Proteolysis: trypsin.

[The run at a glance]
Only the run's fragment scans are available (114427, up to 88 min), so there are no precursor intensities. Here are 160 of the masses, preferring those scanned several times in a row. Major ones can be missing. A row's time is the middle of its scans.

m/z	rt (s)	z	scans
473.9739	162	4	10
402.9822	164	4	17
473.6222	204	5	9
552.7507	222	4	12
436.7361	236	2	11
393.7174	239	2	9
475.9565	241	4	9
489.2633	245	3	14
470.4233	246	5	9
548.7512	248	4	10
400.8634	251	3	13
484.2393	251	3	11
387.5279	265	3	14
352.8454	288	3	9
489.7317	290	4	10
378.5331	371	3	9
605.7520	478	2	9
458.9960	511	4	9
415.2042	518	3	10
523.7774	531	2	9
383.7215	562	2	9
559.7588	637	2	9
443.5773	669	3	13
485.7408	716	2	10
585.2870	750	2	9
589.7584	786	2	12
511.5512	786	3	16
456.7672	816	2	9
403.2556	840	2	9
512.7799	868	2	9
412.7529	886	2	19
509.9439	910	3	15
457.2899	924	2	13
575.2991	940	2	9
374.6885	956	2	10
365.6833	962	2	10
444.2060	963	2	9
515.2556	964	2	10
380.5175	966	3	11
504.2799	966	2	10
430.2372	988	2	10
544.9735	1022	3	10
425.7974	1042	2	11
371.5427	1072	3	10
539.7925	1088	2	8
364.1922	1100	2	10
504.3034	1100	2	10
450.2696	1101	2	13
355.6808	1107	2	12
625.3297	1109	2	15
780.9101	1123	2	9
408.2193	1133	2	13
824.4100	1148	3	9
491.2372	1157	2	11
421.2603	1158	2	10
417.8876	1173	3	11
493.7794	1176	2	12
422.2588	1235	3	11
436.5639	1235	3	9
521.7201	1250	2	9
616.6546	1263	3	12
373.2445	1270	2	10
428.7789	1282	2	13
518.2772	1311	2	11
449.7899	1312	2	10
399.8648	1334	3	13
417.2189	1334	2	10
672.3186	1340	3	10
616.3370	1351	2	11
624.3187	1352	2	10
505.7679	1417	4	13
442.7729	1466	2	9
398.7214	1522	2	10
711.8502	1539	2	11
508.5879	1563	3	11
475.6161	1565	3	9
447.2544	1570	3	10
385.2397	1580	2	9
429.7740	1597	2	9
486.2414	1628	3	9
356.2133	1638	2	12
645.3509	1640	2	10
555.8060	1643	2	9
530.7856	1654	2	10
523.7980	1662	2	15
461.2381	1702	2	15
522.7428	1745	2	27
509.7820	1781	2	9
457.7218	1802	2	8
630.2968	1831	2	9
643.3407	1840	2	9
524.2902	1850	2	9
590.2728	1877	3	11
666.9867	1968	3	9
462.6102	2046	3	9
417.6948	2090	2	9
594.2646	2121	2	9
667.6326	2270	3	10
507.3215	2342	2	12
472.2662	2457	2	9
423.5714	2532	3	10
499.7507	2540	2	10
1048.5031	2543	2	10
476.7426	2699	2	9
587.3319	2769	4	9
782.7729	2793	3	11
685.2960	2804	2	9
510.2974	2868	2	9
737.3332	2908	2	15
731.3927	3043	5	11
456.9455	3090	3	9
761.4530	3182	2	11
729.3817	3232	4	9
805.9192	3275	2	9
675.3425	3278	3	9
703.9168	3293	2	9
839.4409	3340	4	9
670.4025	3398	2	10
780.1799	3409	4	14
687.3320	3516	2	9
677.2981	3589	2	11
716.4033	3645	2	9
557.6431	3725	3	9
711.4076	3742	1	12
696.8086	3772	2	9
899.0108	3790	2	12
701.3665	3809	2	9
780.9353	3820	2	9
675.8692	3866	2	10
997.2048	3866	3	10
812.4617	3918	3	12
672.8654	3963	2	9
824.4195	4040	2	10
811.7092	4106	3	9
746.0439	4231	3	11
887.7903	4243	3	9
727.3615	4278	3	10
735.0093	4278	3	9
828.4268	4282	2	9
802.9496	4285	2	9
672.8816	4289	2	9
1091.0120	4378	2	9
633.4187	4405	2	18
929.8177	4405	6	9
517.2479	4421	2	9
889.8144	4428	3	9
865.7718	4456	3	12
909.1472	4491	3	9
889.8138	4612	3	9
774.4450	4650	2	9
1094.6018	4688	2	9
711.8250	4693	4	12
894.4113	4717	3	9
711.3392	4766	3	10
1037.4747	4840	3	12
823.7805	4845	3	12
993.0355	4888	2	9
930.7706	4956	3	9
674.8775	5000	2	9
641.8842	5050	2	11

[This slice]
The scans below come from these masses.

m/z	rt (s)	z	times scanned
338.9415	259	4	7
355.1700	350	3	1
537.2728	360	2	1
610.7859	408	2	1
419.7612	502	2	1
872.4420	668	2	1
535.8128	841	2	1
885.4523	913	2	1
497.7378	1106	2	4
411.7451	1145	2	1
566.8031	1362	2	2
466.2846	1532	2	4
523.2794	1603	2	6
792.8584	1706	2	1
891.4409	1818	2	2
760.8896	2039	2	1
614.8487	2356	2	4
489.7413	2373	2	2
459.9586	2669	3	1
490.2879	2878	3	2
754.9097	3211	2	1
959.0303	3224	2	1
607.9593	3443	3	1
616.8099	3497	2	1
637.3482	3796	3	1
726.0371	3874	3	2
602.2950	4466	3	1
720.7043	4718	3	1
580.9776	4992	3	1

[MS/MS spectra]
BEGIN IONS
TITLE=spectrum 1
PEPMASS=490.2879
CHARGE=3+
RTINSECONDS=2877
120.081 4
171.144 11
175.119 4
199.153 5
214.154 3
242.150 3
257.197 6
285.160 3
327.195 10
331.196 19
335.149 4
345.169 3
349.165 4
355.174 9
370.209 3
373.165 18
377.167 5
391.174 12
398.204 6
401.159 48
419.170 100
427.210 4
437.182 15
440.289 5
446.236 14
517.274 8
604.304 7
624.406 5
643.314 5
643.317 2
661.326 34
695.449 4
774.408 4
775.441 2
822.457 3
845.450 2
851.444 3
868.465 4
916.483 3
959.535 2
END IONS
Possible peptides:
  VVQLIAAIGSAN[+0.9840]GVR - strong, 90%
What each peak is: 175.119 -> y1, 242.150 -> int AIG, 440.289 -> b4, 446.236 -> y4, 517.274 -> y5, 604.304 -> y6, 624.406 -> b6, 643.317 -> y7-H2O, 661.326 -> y7, 695.449 -> b7, 774.408 -> y8, 845.450 -> y9, 916.483 -> y10

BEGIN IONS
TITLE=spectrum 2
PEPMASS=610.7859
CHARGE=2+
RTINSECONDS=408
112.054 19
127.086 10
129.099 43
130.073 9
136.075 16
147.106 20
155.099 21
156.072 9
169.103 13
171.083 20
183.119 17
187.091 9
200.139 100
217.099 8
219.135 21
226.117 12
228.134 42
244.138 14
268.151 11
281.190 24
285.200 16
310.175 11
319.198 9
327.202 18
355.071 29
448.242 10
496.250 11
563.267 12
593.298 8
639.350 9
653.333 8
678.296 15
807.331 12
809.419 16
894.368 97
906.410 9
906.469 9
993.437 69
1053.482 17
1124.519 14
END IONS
Possible peptides:
  NLVSEDDEATK - very strong, 99%
What each peak is: 200.139 -> a2, 228.134 -> b2, 310.175 -> b3-NH3, 319.198 -> y3, 327.202 -> b3, 448.242 -> y4, 563.267 -> y5, 678.296 -> y6, 807.331 -> y7, 894.368 -> y8, 993.437 -> y9

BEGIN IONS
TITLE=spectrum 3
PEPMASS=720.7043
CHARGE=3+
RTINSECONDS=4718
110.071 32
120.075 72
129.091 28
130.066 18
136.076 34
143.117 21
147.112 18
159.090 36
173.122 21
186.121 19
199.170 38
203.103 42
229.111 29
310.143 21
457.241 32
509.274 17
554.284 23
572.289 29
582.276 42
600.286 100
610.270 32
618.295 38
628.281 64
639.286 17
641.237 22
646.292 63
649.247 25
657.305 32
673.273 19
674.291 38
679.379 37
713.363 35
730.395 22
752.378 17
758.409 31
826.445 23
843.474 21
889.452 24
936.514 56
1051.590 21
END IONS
Possible peptides:
  IINNAFGIEEGLMTTVHSIT - strong, 90%
What each peak is: 110.071 -> immonium H, 457.241 -> y4, 509.274 -> b5-NH3, 713.363 -> b7-NH3, 730.395 -> b7, 758.409 -> y7, 826.445 -> b8-NH3, 843.474 -> b8, 889.452 -> y8

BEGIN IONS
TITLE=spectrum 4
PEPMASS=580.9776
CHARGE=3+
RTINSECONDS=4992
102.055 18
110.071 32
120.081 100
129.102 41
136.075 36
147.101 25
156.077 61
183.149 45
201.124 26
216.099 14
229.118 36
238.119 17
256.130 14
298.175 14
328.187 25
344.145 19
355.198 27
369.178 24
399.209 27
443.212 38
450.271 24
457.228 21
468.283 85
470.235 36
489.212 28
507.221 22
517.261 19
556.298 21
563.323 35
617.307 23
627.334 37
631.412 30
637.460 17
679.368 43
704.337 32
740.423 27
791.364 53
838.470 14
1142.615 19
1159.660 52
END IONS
Possible peptides:
  IDIDVLAPLSSFAATAH - very strong, 98%
What each peak is: 110.071 -> immonium H, 120.081 -> immonium F, 156.077 -> y1, 201.124 -> a2, 229.118 -> b2, 298.175 -> int PLS, 328.187 -> int IDV, 344.145 -> int DID, 443.212 -> int DIDV, 457.228 -> b4, 470.235 -> y5, 556.298 -> b5, 617.307 -> y6, 704.337 -> y7, 740.423 -> b7, 791.364 -> y8

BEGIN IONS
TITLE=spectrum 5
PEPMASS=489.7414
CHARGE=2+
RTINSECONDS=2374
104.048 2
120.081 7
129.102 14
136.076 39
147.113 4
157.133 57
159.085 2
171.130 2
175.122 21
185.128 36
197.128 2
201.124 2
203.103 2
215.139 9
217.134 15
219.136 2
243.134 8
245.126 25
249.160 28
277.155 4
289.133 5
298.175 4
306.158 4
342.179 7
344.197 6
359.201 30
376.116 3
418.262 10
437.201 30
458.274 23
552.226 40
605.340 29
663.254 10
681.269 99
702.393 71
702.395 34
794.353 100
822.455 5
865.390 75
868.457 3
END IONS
Possible peptides:
  LAIEDMMR - very strong, 99%
What each peak is: 157.133 -> a2, 185.128 -> b2, 215.139 -> int IE-CO, 243.134 -> int IE, 289.133 -> y2-NH3, 306.158 -> y2, 376.116 -> int EDM, 437.201 -> y3, 552.226 -> y4, 663.254 -> y5-H2O, 681.269 -> y5, 794.353 -> y6, 865.390 -> y7

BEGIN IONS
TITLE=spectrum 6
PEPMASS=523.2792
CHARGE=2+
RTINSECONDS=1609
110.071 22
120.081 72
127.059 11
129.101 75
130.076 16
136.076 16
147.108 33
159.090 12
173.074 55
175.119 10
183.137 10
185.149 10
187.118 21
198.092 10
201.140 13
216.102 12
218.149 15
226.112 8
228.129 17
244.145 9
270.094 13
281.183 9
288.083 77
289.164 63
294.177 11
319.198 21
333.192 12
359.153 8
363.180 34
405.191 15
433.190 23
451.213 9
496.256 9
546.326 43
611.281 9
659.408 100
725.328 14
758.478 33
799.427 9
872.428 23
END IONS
Possible peptides:
  DGDVLNLTAK - very strong, 99%
What each peak is: 129.101 -> y1-H2O, 218.149 -> y2, 288.083 -> b3, 319.198 -> y3, 546.326 -> y5, 659.408 -> y6, 758.478 -> y7

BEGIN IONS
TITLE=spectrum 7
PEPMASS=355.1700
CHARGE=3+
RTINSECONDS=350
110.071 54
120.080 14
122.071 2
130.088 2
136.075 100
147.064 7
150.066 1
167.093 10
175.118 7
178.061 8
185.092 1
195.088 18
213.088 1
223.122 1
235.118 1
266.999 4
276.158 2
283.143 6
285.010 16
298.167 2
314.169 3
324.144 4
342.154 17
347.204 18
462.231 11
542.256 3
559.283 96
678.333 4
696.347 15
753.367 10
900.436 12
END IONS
Possible peptides:
  YFGHPDATR - very strong, 99%
What each peak is: 110.071 -> immonium H, 120.080 -> immonium F, 136.075 -> immonium Y, 167.093 -> int GH-CO, 175.118 -> y1, 185.092 -> int PD-CO, 195.088 -> int GH, 213.088 -> int PD, 235.118 -> int HP, 283.143 -> a2, 342.154 -> int FGH, 347.204 -> y3, 462.231 -> y4, 542.256 -> y5-NH3, 559.283 -> y5, 678.333 -> y6-H2O, 696.347 -> y6, 753.367 -> y7, 900.436 -> y8

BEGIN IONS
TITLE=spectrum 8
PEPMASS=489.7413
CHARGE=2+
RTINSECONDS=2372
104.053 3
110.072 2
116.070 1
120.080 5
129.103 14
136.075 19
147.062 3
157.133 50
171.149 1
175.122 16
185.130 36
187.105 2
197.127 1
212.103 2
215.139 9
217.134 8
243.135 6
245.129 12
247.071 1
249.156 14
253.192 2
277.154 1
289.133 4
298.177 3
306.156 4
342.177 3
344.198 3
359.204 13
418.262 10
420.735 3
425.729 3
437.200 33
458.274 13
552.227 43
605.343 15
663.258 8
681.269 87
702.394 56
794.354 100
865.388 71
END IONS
The same precursor as scan 5 and at about the same time. Shared peaks include that scan's b2, y2, y3, y4, y5, y6 and y7.
Possible peptides:
  LAIEDMMR - very strong, 99%
What each peak is: 104.053 -> immonium M, 157.133 -> a2, 175.122 -> y1, 185.130 -> b2, 215.139 -> int IE-CO, 243.135 -> int IE, 289.133 -> y2-NH3, 306.156 -> y2, 437.200 -> y3, 552.227 -> y4, 663.258 -> y5-H2O, 681.269 -> y5, 794.354 -> y6, 865.388 -> y7

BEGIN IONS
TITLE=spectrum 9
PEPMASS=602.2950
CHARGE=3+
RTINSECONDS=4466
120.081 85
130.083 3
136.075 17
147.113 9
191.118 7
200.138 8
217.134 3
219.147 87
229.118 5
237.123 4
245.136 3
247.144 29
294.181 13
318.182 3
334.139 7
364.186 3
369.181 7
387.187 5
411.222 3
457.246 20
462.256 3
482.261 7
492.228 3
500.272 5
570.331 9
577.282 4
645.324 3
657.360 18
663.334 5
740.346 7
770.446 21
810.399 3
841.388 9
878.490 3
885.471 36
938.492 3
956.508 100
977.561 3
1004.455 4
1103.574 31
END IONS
Possible peptides:
  NLVEMLTYTYDSVEK - strong, 90%
What each peak is: 136.075 -> immonium Y, 147.113 -> y1, 200.138 -> a2, 462.256 -> y4, 577.282 -> y5, 740.346 -> y6, 841.388 -> y7, 1004.455 -> y8

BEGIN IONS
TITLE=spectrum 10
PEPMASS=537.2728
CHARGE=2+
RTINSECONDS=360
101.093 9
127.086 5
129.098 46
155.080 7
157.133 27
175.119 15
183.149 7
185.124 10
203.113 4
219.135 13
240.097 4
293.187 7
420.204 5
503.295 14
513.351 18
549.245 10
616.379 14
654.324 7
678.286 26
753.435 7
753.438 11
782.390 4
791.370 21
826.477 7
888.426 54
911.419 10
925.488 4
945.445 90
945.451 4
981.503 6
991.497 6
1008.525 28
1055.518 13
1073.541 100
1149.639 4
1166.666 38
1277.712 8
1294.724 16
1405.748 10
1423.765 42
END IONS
Possible peptides:
  KGPLEENMR - very strong, 99%
What each peak is: 175.119 -> y1, 420.204 -> y3, 549.245 -> y4, 678.286 -> y5, 791.370 -> y6, 888.426 -> y7, 945.445 -> y8, 1073.541 -> precursor

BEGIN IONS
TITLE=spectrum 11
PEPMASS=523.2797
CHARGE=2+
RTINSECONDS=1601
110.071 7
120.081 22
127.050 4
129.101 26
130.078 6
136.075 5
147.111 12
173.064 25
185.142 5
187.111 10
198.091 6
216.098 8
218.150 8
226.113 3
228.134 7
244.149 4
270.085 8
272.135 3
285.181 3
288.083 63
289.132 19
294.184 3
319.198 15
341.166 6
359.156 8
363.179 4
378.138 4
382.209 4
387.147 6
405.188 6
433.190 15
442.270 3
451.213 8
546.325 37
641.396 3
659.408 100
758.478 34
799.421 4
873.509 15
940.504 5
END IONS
Same precursor as scan 6 and at about the same time. Shared peaks include that scan's b3, y2, y3, y5, y6 and y7.
Possible peptides:
  DGDVLNLTAK - very strong, 99%
What each peak is: 129.101 -> y1-H2O, 147.111 -> y1, 218.150 -> y2, 228.134 -> int LN, 288.083 -> b3, 319.198 -> y3, 359.156 -> a4, 387.147 -> b4, 546.325 -> y5, 641.396 -> y6-H2O, 659.408 -> y6, 758.478 -> y7, 873.509 -> y8

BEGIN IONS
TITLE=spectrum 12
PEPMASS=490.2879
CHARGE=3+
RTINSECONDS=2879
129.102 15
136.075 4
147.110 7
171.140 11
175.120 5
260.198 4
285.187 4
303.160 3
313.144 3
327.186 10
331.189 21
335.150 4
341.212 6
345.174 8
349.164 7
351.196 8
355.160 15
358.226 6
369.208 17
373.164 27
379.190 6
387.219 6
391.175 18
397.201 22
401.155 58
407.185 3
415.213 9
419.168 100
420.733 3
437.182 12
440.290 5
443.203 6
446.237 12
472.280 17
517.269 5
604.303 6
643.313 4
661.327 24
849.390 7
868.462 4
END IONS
Same precursor as scan 1 and at about the same time. Recurring here: scan 1's b4, y1, y4, y5, y6 and y7.
Possible peptides:
  VVQLIAAIGSAN[+0.9840]GVR - strong, 85%
What each peak is: 175.120 -> y1, 379.190 -> y8-NH3++, 440.290 -> b4, 446.237 -> y4, 517.269 -> y5, 604.303 -> y6, 643.313 -> y7-H2O, 661.327 -> y7

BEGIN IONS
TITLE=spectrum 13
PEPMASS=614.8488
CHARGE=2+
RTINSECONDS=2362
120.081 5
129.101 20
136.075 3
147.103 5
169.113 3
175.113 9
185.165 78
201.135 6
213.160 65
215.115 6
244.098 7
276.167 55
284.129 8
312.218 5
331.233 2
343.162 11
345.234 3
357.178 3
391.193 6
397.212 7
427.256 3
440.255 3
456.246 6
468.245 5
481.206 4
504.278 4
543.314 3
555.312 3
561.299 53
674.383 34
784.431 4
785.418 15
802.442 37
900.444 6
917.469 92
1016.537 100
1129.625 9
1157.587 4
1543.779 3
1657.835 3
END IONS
Possible peptides:
  VLVDQLGLDTR - very strong, 99%
What each peak is: 185.165 -> a2, 213.160 -> b2, 276.167 -> y2, 343.162 -> int VDQ, 357.178 -> int DQL, 391.193 -> y3, 427.256 -> b4, 456.246 -> int LVDQ, 504.278 -> y4, 555.312 -> b5, 561.299 -> y5, 674.383 -> y6, 784.431 -> y7-H2O, 785.418 -> y7-NH3, 802.442 -> y7, 900.444 -> y8-NH3, 917.469 -> y8, 1016.537 -> y9, 1129.625 -> y10

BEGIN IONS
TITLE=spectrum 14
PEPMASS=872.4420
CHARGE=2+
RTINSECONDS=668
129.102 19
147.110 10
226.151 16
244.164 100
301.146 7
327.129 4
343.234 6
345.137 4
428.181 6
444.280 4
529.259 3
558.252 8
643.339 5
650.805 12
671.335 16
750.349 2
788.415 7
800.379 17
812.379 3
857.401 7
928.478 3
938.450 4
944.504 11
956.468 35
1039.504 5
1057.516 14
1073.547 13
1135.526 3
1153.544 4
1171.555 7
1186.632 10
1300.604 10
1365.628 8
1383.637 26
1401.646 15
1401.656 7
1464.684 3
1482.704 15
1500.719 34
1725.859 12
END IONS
Possible peptides:
  KGDQEIEGVTNETVPK - very strong, 99%
What each peak is: 129.102 -> y1-H2O, 244.164 -> y2, 343.234 -> y3, 444.280 -> y4, 529.259 -> b10++, 558.252 -> b5, 643.339 -> a6, 650.805 -> b12++, 671.335 -> b6, 788.415 -> y7, 800.379 -> b7, 857.401 -> b8, 928.478 -> a9, 938.450 -> b9-H2O, 944.504 -> y9, 956.468 -> b9, 1039.504 -> b10-H2O, 1057.516 -> b10, 1073.547 -> y10, 1153.544 -> b11-H2O, 1171.555 -> b11, 1186.632 -> y11, 1300.604 -> b12, 1383.637 -> b13-H2O, 1401.646 -> b13, 1482.704 -> b14-H2O, 1500.719 -> b14

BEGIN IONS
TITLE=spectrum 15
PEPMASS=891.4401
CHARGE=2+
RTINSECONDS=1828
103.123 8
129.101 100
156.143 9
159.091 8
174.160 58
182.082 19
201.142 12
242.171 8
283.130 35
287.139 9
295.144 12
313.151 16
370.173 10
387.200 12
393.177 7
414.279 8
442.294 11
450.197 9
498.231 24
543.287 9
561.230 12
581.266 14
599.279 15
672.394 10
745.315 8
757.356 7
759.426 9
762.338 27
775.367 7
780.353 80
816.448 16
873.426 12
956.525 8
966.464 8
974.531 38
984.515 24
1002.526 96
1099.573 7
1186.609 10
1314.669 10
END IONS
Possible peptides:
  KVTITESGWPSQGQTY - very strong, 99%
What each peak is: 159.091 -> immonium W, 182.082 -> y1, 283.130 -> y2, 313.151 -> int PSQ, 370.173 -> int PSQG, 393.177 -> y3-H2O, 450.197 -> y4-H2O, 498.231 -> int PSQGQ, 599.279 -> int PSQGQT, 672.394 -> b6, 759.426 -> b7, 762.338 -> y7-H2O, 780.353 -> y7, 816.448 -> b8, 974.531 -> a9, 984.515 -> b9-H2O, 1002.526 -> b9, 1099.573 -> b10, 1186.609 -> b11, 1314.669 -> b12

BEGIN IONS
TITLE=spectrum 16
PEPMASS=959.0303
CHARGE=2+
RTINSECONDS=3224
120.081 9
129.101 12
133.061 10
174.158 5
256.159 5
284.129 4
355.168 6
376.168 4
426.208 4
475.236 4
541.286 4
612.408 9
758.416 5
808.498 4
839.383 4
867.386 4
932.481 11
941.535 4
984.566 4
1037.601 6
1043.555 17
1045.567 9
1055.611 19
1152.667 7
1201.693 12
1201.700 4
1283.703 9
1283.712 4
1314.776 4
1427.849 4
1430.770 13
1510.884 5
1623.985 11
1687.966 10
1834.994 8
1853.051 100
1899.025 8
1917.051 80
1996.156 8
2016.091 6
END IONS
Possible peptides:
  KVVITAPSSTAPMFVVGVN - strong, 90%
What each peak is: 120.081 -> immonium F, 133.061 -> y1, 612.408 -> b6, 984.566 -> b10, 1037.601 -> b11-H2O, 1055.611 -> b11, 1152.667 -> b12, 1283.703 -> b13, 1430.770 -> b14, 1917.051 -> precursor

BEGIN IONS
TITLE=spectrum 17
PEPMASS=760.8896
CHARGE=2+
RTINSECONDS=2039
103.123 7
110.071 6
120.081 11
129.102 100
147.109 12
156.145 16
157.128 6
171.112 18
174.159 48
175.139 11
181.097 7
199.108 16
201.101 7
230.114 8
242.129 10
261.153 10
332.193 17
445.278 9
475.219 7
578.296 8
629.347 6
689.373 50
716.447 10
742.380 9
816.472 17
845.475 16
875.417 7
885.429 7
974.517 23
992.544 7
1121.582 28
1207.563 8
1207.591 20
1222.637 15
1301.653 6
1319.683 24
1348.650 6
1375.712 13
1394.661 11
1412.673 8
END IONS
Possible peptides:
  EAPTFEESALIANK selected as M+1 - very strong, 99%
What each peak is: 120.081 -> immonium F, 129.102 -> y1-H2O, 261.153 -> y2, 332.193 -> y3, 445.278 -> y4, 475.219 -> int PTFE, 845.475 -> y8, 974.517 -> y9, 1121.582 -> y10, 1222.637 -> y11, 1319.683 -> y12

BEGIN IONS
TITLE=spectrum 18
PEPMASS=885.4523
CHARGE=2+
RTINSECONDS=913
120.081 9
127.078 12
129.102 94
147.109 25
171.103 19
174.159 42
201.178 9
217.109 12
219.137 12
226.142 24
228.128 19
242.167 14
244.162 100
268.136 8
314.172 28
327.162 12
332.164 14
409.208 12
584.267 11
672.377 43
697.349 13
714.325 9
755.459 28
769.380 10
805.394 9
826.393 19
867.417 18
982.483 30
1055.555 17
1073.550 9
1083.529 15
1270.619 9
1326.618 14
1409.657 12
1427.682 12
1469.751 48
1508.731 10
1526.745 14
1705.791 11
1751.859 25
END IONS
Possible peptides: none found

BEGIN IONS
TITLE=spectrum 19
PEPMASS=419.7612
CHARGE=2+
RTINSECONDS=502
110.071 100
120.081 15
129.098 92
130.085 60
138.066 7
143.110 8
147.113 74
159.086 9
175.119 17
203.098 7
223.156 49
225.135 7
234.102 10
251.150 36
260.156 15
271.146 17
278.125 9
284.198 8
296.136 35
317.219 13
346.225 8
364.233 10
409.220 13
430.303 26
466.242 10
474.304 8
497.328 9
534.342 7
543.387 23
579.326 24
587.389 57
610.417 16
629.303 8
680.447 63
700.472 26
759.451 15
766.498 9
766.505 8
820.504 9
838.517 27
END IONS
Possible peptides:
  GTHILGIK - very strong, 99%
What each peak is: 110.071 -> immonium H, 130.085 -> y1-NH3, 147.113 -> y1, 223.156 -> int HI-CO, 251.150 -> int HI, 278.125 -> b3-H2O, 284.198 -> int ILG, 296.136 -> b3, 317.219 -> y3, 364.233 -> int HIL, 409.220 -> b4, 430.303 -> y4, 543.387 -> y5, 579.326 -> b6, 680.447 -> y6, 838.517 -> precursor

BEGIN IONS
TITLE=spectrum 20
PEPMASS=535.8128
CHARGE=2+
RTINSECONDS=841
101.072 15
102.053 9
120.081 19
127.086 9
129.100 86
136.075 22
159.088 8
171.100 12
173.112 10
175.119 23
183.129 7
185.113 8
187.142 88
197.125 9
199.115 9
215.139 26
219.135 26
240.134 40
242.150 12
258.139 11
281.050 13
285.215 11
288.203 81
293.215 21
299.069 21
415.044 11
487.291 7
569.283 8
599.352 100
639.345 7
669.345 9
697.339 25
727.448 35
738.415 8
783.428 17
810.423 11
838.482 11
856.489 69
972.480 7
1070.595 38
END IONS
Possible peptides:
  TIEKPVDLR - very strong, 99%
What each peak is: 175.119 -> y1, 187.142 -> a2, 215.139 -> b2, 288.203 -> y2, 599.352 -> y5, 727.448 -> y6, 783.428 -> b7, 838.482 -> y7-H2O, 856.489 -> y7

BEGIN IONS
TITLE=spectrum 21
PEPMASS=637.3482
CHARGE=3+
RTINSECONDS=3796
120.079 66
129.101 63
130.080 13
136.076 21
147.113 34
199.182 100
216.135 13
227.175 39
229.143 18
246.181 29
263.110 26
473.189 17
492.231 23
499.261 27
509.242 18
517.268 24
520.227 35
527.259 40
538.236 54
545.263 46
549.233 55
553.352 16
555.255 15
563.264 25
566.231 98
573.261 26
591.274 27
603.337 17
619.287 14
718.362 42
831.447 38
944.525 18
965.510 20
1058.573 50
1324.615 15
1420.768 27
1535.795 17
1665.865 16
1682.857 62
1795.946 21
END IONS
Possible peptides:
  ILFDFSKNLIDDEIVK selected as M+1 - very strong, 99%
What each peak is: 120.079 -> immonium F, 129.101 -> y1-H2O, 147.113 -> y1, 199.182 -> a2, 216.135 -> int SK, 227.175 -> b2, 246.181 -> y2, 473.189 -> int IDDE, 603.337 -> y5, 718.362 -> y6, 831.447 -> y7, 944.525 -> y8, 965.510 -> b8, 1058.573 -> y9, 1420.768 -> y12, 1535.795 -> y13, 1682.857 -> y14, 1795.946 -> y15

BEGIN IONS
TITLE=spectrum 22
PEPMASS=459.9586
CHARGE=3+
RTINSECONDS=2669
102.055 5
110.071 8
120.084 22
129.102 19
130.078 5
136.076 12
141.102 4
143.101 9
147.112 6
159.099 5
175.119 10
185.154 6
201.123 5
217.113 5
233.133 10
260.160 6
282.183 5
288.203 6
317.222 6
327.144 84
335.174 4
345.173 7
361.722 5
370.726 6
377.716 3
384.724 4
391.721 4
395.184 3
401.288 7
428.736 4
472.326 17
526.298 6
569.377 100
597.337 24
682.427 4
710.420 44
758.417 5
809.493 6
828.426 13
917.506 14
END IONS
Possible peptides:
  KGPTAAALVPALLR - very strong, 99%
What each peak is: 175.119 -> y1, 282.183 -> int PAL, 288.203 -> y2, 401.288 -> y3, 472.326 -> y4, 526.298 -> b6, 569.377 -> y5, 597.337 -> b7, 682.427 -> a8, 710.420 -> b8, 809.493 -> b9

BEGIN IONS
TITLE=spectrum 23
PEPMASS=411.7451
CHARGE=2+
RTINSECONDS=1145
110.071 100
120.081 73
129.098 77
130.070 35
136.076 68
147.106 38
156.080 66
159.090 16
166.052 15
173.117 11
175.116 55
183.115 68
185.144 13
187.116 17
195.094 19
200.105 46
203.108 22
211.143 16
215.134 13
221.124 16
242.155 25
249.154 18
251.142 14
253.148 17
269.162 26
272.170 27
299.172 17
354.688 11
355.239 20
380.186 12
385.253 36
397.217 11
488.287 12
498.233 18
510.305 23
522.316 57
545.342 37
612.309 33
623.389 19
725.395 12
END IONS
Possible peptides:
  AQILQIH - very strong, 98%
What each peak is: 110.071 -> immonium H, 156.080 -> y1, 200.105 -> b2, 269.162 -> y2, 380.186 -> y3-NH3, 397.217 -> y3, 510.305 -> y4, 623.389 -> y5

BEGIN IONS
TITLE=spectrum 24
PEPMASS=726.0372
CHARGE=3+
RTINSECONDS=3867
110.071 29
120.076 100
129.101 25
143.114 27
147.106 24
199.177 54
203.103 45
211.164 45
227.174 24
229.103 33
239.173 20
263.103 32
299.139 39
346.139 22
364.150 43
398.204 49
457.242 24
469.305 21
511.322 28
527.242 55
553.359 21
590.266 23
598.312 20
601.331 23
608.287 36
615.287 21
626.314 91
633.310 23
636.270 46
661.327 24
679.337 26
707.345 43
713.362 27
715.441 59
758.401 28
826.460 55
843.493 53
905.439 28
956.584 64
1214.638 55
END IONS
Relative to scan 3, the neutral mass is about 16.00 Da heavier. Shared peaks include scan 3's y4 and y7. Moved by the same mass: that scan's y8 to 905.439.
Possible peptides:
  IINNAFGIEEGLM[+15.9949]TTVHSIT - weak, 60%
What each peak is: 110.071 -> immonium H, 199.177 -> a2, 227.174 -> b2, 457.242 -> y4, 713.362 -> b7-NH3, 758.401 -> y7, 826.460 -> b8-NH3, 905.439 -> y8

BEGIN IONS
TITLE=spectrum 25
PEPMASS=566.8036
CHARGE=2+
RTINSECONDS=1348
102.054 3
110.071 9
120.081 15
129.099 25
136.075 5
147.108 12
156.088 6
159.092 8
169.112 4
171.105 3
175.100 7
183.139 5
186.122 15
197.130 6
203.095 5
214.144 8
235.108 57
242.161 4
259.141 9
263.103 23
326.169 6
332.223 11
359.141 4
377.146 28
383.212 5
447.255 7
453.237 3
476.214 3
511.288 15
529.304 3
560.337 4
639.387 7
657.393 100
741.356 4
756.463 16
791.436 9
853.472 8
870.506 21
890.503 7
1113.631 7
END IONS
Possible peptides:
  DFNVPLDGKK - very strong, 99%
What each peak is: 120.081 -> immonium F, 186.122 -> int GK, 197.130 -> int VP, 235.108 -> a2, 263.103 -> b2, 326.169 -> int PLD, 377.146 -> b3, 447.255 -> y4, 476.214 -> b4, 511.288 -> int PLDGK, 560.337 -> y5, 639.387 -> y6-H2O, 657.393 -> y6, 756.463 -> y7, 853.472 -> y8-NH3, 870.506 -> y8

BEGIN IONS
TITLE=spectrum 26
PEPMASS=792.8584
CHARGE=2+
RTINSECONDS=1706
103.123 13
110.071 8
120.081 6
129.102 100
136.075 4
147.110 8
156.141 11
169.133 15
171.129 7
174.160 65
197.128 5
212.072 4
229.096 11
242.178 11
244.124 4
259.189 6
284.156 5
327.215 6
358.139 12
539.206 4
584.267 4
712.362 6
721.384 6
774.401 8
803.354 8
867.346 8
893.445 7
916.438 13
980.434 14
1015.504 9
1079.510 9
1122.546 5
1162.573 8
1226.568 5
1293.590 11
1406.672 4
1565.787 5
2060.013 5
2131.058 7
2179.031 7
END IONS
Possible peptides:
  NNEFVIVM[+15.9949]DDESR selected as M+1 - moderate, 80%
What each peak is: 120.081 -> immonium F, 229.096 -> b2, 358.139 -> b3, 803.354 -> y7-CH4SO, 867.346 -> y7, 916.438 -> y8-CH4SO, 980.434 -> y8, 1015.504 -> y9-CH4SO, 1079.510 -> y9, 1162.573 -> y10-CH4SO, 1226.568 -> y10

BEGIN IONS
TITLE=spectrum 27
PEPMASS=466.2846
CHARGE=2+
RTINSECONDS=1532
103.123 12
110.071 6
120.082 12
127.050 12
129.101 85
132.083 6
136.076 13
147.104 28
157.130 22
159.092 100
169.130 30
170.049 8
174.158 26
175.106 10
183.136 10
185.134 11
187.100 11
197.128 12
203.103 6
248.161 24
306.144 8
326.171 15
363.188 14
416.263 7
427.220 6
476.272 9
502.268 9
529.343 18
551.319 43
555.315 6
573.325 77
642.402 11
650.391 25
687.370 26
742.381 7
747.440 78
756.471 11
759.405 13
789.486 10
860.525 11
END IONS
Possible peptides:
  LAPVTGFVK - strong, 90%
What each peak is: 120.082 -> immonium F, 129.101 -> y1-H2O, 551.319 -> y5, 650.391 -> y6, 747.440 -> y7

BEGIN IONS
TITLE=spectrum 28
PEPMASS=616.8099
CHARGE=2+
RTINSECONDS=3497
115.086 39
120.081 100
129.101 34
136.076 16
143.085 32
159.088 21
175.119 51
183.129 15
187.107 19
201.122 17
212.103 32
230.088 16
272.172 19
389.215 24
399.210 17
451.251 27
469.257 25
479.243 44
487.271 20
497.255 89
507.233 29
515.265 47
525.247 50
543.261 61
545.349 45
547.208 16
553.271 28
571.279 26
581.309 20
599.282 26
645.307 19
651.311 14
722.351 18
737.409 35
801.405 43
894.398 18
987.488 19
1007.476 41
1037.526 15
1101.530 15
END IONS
Possible peptides: unassigned

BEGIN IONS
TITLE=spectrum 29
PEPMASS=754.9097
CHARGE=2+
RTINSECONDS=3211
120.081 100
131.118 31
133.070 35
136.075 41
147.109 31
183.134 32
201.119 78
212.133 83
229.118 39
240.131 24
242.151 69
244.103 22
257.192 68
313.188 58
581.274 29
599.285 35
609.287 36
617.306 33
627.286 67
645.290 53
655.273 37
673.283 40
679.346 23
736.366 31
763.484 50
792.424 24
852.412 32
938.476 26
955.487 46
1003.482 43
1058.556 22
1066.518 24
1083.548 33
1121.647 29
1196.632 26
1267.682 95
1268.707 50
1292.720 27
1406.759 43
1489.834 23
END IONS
Possible peptides:
  IQALQYLEQFQK - very strong, 99%
What each peak is: 120.081 -> immonium F, 136.075 -> immonium Y, 242.151 -> b2, 313.188 -> b3, 679.346 -> y5, 792.424 -> y6, 938.476 -> y7-NH3, 955.487 -> y7, 1066.518 -> y8-NH3, 1083.548 -> y8, 1196.632 -> y9, 1267.682 -> y10

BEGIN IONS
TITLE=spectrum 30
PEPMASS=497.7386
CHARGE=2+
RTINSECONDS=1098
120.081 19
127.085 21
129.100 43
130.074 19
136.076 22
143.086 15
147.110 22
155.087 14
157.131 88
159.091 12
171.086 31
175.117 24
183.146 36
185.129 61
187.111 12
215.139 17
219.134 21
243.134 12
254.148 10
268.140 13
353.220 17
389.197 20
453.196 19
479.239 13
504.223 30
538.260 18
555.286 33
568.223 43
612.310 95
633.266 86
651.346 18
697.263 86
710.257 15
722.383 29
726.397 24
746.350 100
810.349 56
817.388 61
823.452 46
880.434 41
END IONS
Compared with scan 5, this peptide measures about 15.99 Da heavier. The peaks in common include that scan's b2. Moved by the same mass: scan 5's y3 to 453.196, y4 to 568.223, y5 to 697.263, y6 to 810.349.
Possible peptides:
  LAIEDMM[+15.9949]R - weak, 55%
  LAIEDM[+15.9949]MR - weak, 45%
What each peak is (first sequence): 157.131 -> a2, 175.117 -> y1, 185.129 -> b2, 389.197 -> y3-CH4SO, 453.196 -> y3, 504.223 -> y4-CH4SO, 568.223 -> y4, 633.266 -> y5-CH4SO, 697.263 -> y5, 746.350 -> y6-CH4SO, 810.349 -> y6, 817.388 -> y7-CH4SO

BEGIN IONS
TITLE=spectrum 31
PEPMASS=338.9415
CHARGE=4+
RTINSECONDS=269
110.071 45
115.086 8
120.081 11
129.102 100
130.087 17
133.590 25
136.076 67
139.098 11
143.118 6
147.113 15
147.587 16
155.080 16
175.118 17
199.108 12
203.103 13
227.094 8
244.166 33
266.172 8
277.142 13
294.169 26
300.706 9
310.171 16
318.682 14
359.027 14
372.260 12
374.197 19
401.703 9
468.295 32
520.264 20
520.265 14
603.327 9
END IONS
Possible peptides:
  RHPEVQAYKPK - very strong, 99%
What each peak is: 110.071 -> immonium H, 129.102 -> y1-H2O, 130.087 -> y1-NH3, 136.076 -> immonium Y, 147.113 -> y1, 147.587 -> b2++, 244.166 -> y2, 266.172 -> a2, 277.142 -> b2-NH3, 294.169 -> b2, 310.171 -> b5++, 372.260 -> y3, 374.197 -> b6++, 520.264 -> b4

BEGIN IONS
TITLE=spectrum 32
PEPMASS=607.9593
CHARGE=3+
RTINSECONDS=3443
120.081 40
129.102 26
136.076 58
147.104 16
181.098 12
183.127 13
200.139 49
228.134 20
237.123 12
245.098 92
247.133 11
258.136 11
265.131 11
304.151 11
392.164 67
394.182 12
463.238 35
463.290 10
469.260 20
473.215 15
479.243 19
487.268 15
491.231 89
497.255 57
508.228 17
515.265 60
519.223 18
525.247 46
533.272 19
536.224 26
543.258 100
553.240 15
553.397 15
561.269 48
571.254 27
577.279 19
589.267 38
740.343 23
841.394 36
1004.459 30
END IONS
Possible peptides:
  NLVEM[+15.9949]LTYTYDSVEK selected as M+1 - strong, 90%
What each peak is: 129.102 -> y1-H2O, 136.076 -> immonium Y, 200.139 -> a2, 228.134 -> b2, 577.279 -> y5, 740.343 -> y6, 841.394 -> y7, 1004.459 -> y8

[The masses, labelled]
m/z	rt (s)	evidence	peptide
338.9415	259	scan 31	RHPEVQAYKPK
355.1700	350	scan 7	YFGHPDATR
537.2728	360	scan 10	KGPLEENMR
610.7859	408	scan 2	NLVSEDDEATK
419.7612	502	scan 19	GTHILGIK
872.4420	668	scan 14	KGDQEIEGVTNETVPK
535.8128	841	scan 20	TIEKPVDLR
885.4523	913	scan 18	unlabelled
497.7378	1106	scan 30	LAIEDMM[+15.9949]R (site uncertain)
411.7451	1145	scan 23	AQILQIH
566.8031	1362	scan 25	DFNVPLDGKK
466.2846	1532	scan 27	LAPVTGFVK
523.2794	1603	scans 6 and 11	DGDVLNLTAK
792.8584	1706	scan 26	NNEFVIVM[+15.9949]DDESR selected as M+1 (uncertain)
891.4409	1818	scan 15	KVTITESGWPSQGQTY
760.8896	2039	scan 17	EAPTFEESALIANK selected as M+1
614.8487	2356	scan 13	VLVDQLGLDTR
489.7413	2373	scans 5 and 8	LAIEDMMR
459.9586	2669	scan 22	KGPTAAALVPALLR
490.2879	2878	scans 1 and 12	VVQLIAAIGSAN[+0.9840]GVR
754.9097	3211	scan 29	IQALQYLEQFQK
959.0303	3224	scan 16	KVVITAPSSTAPMFVVGVN
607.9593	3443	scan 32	NLVEM[+15.9949]LTYTYDSVEK selected as M+1
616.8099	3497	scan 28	unlabelled
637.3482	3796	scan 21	ILFDFSKNLIDDEIVK selected as M+1
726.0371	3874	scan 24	IINNAFGIEEGLM[+15.9949]TTVHSIT (uncertain)
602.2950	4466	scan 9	NLVEMLTYTYDSVEK
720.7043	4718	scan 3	IINNAFGIEEGLMTTVHSIT
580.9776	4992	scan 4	IDIDVLAPLSSFAATAH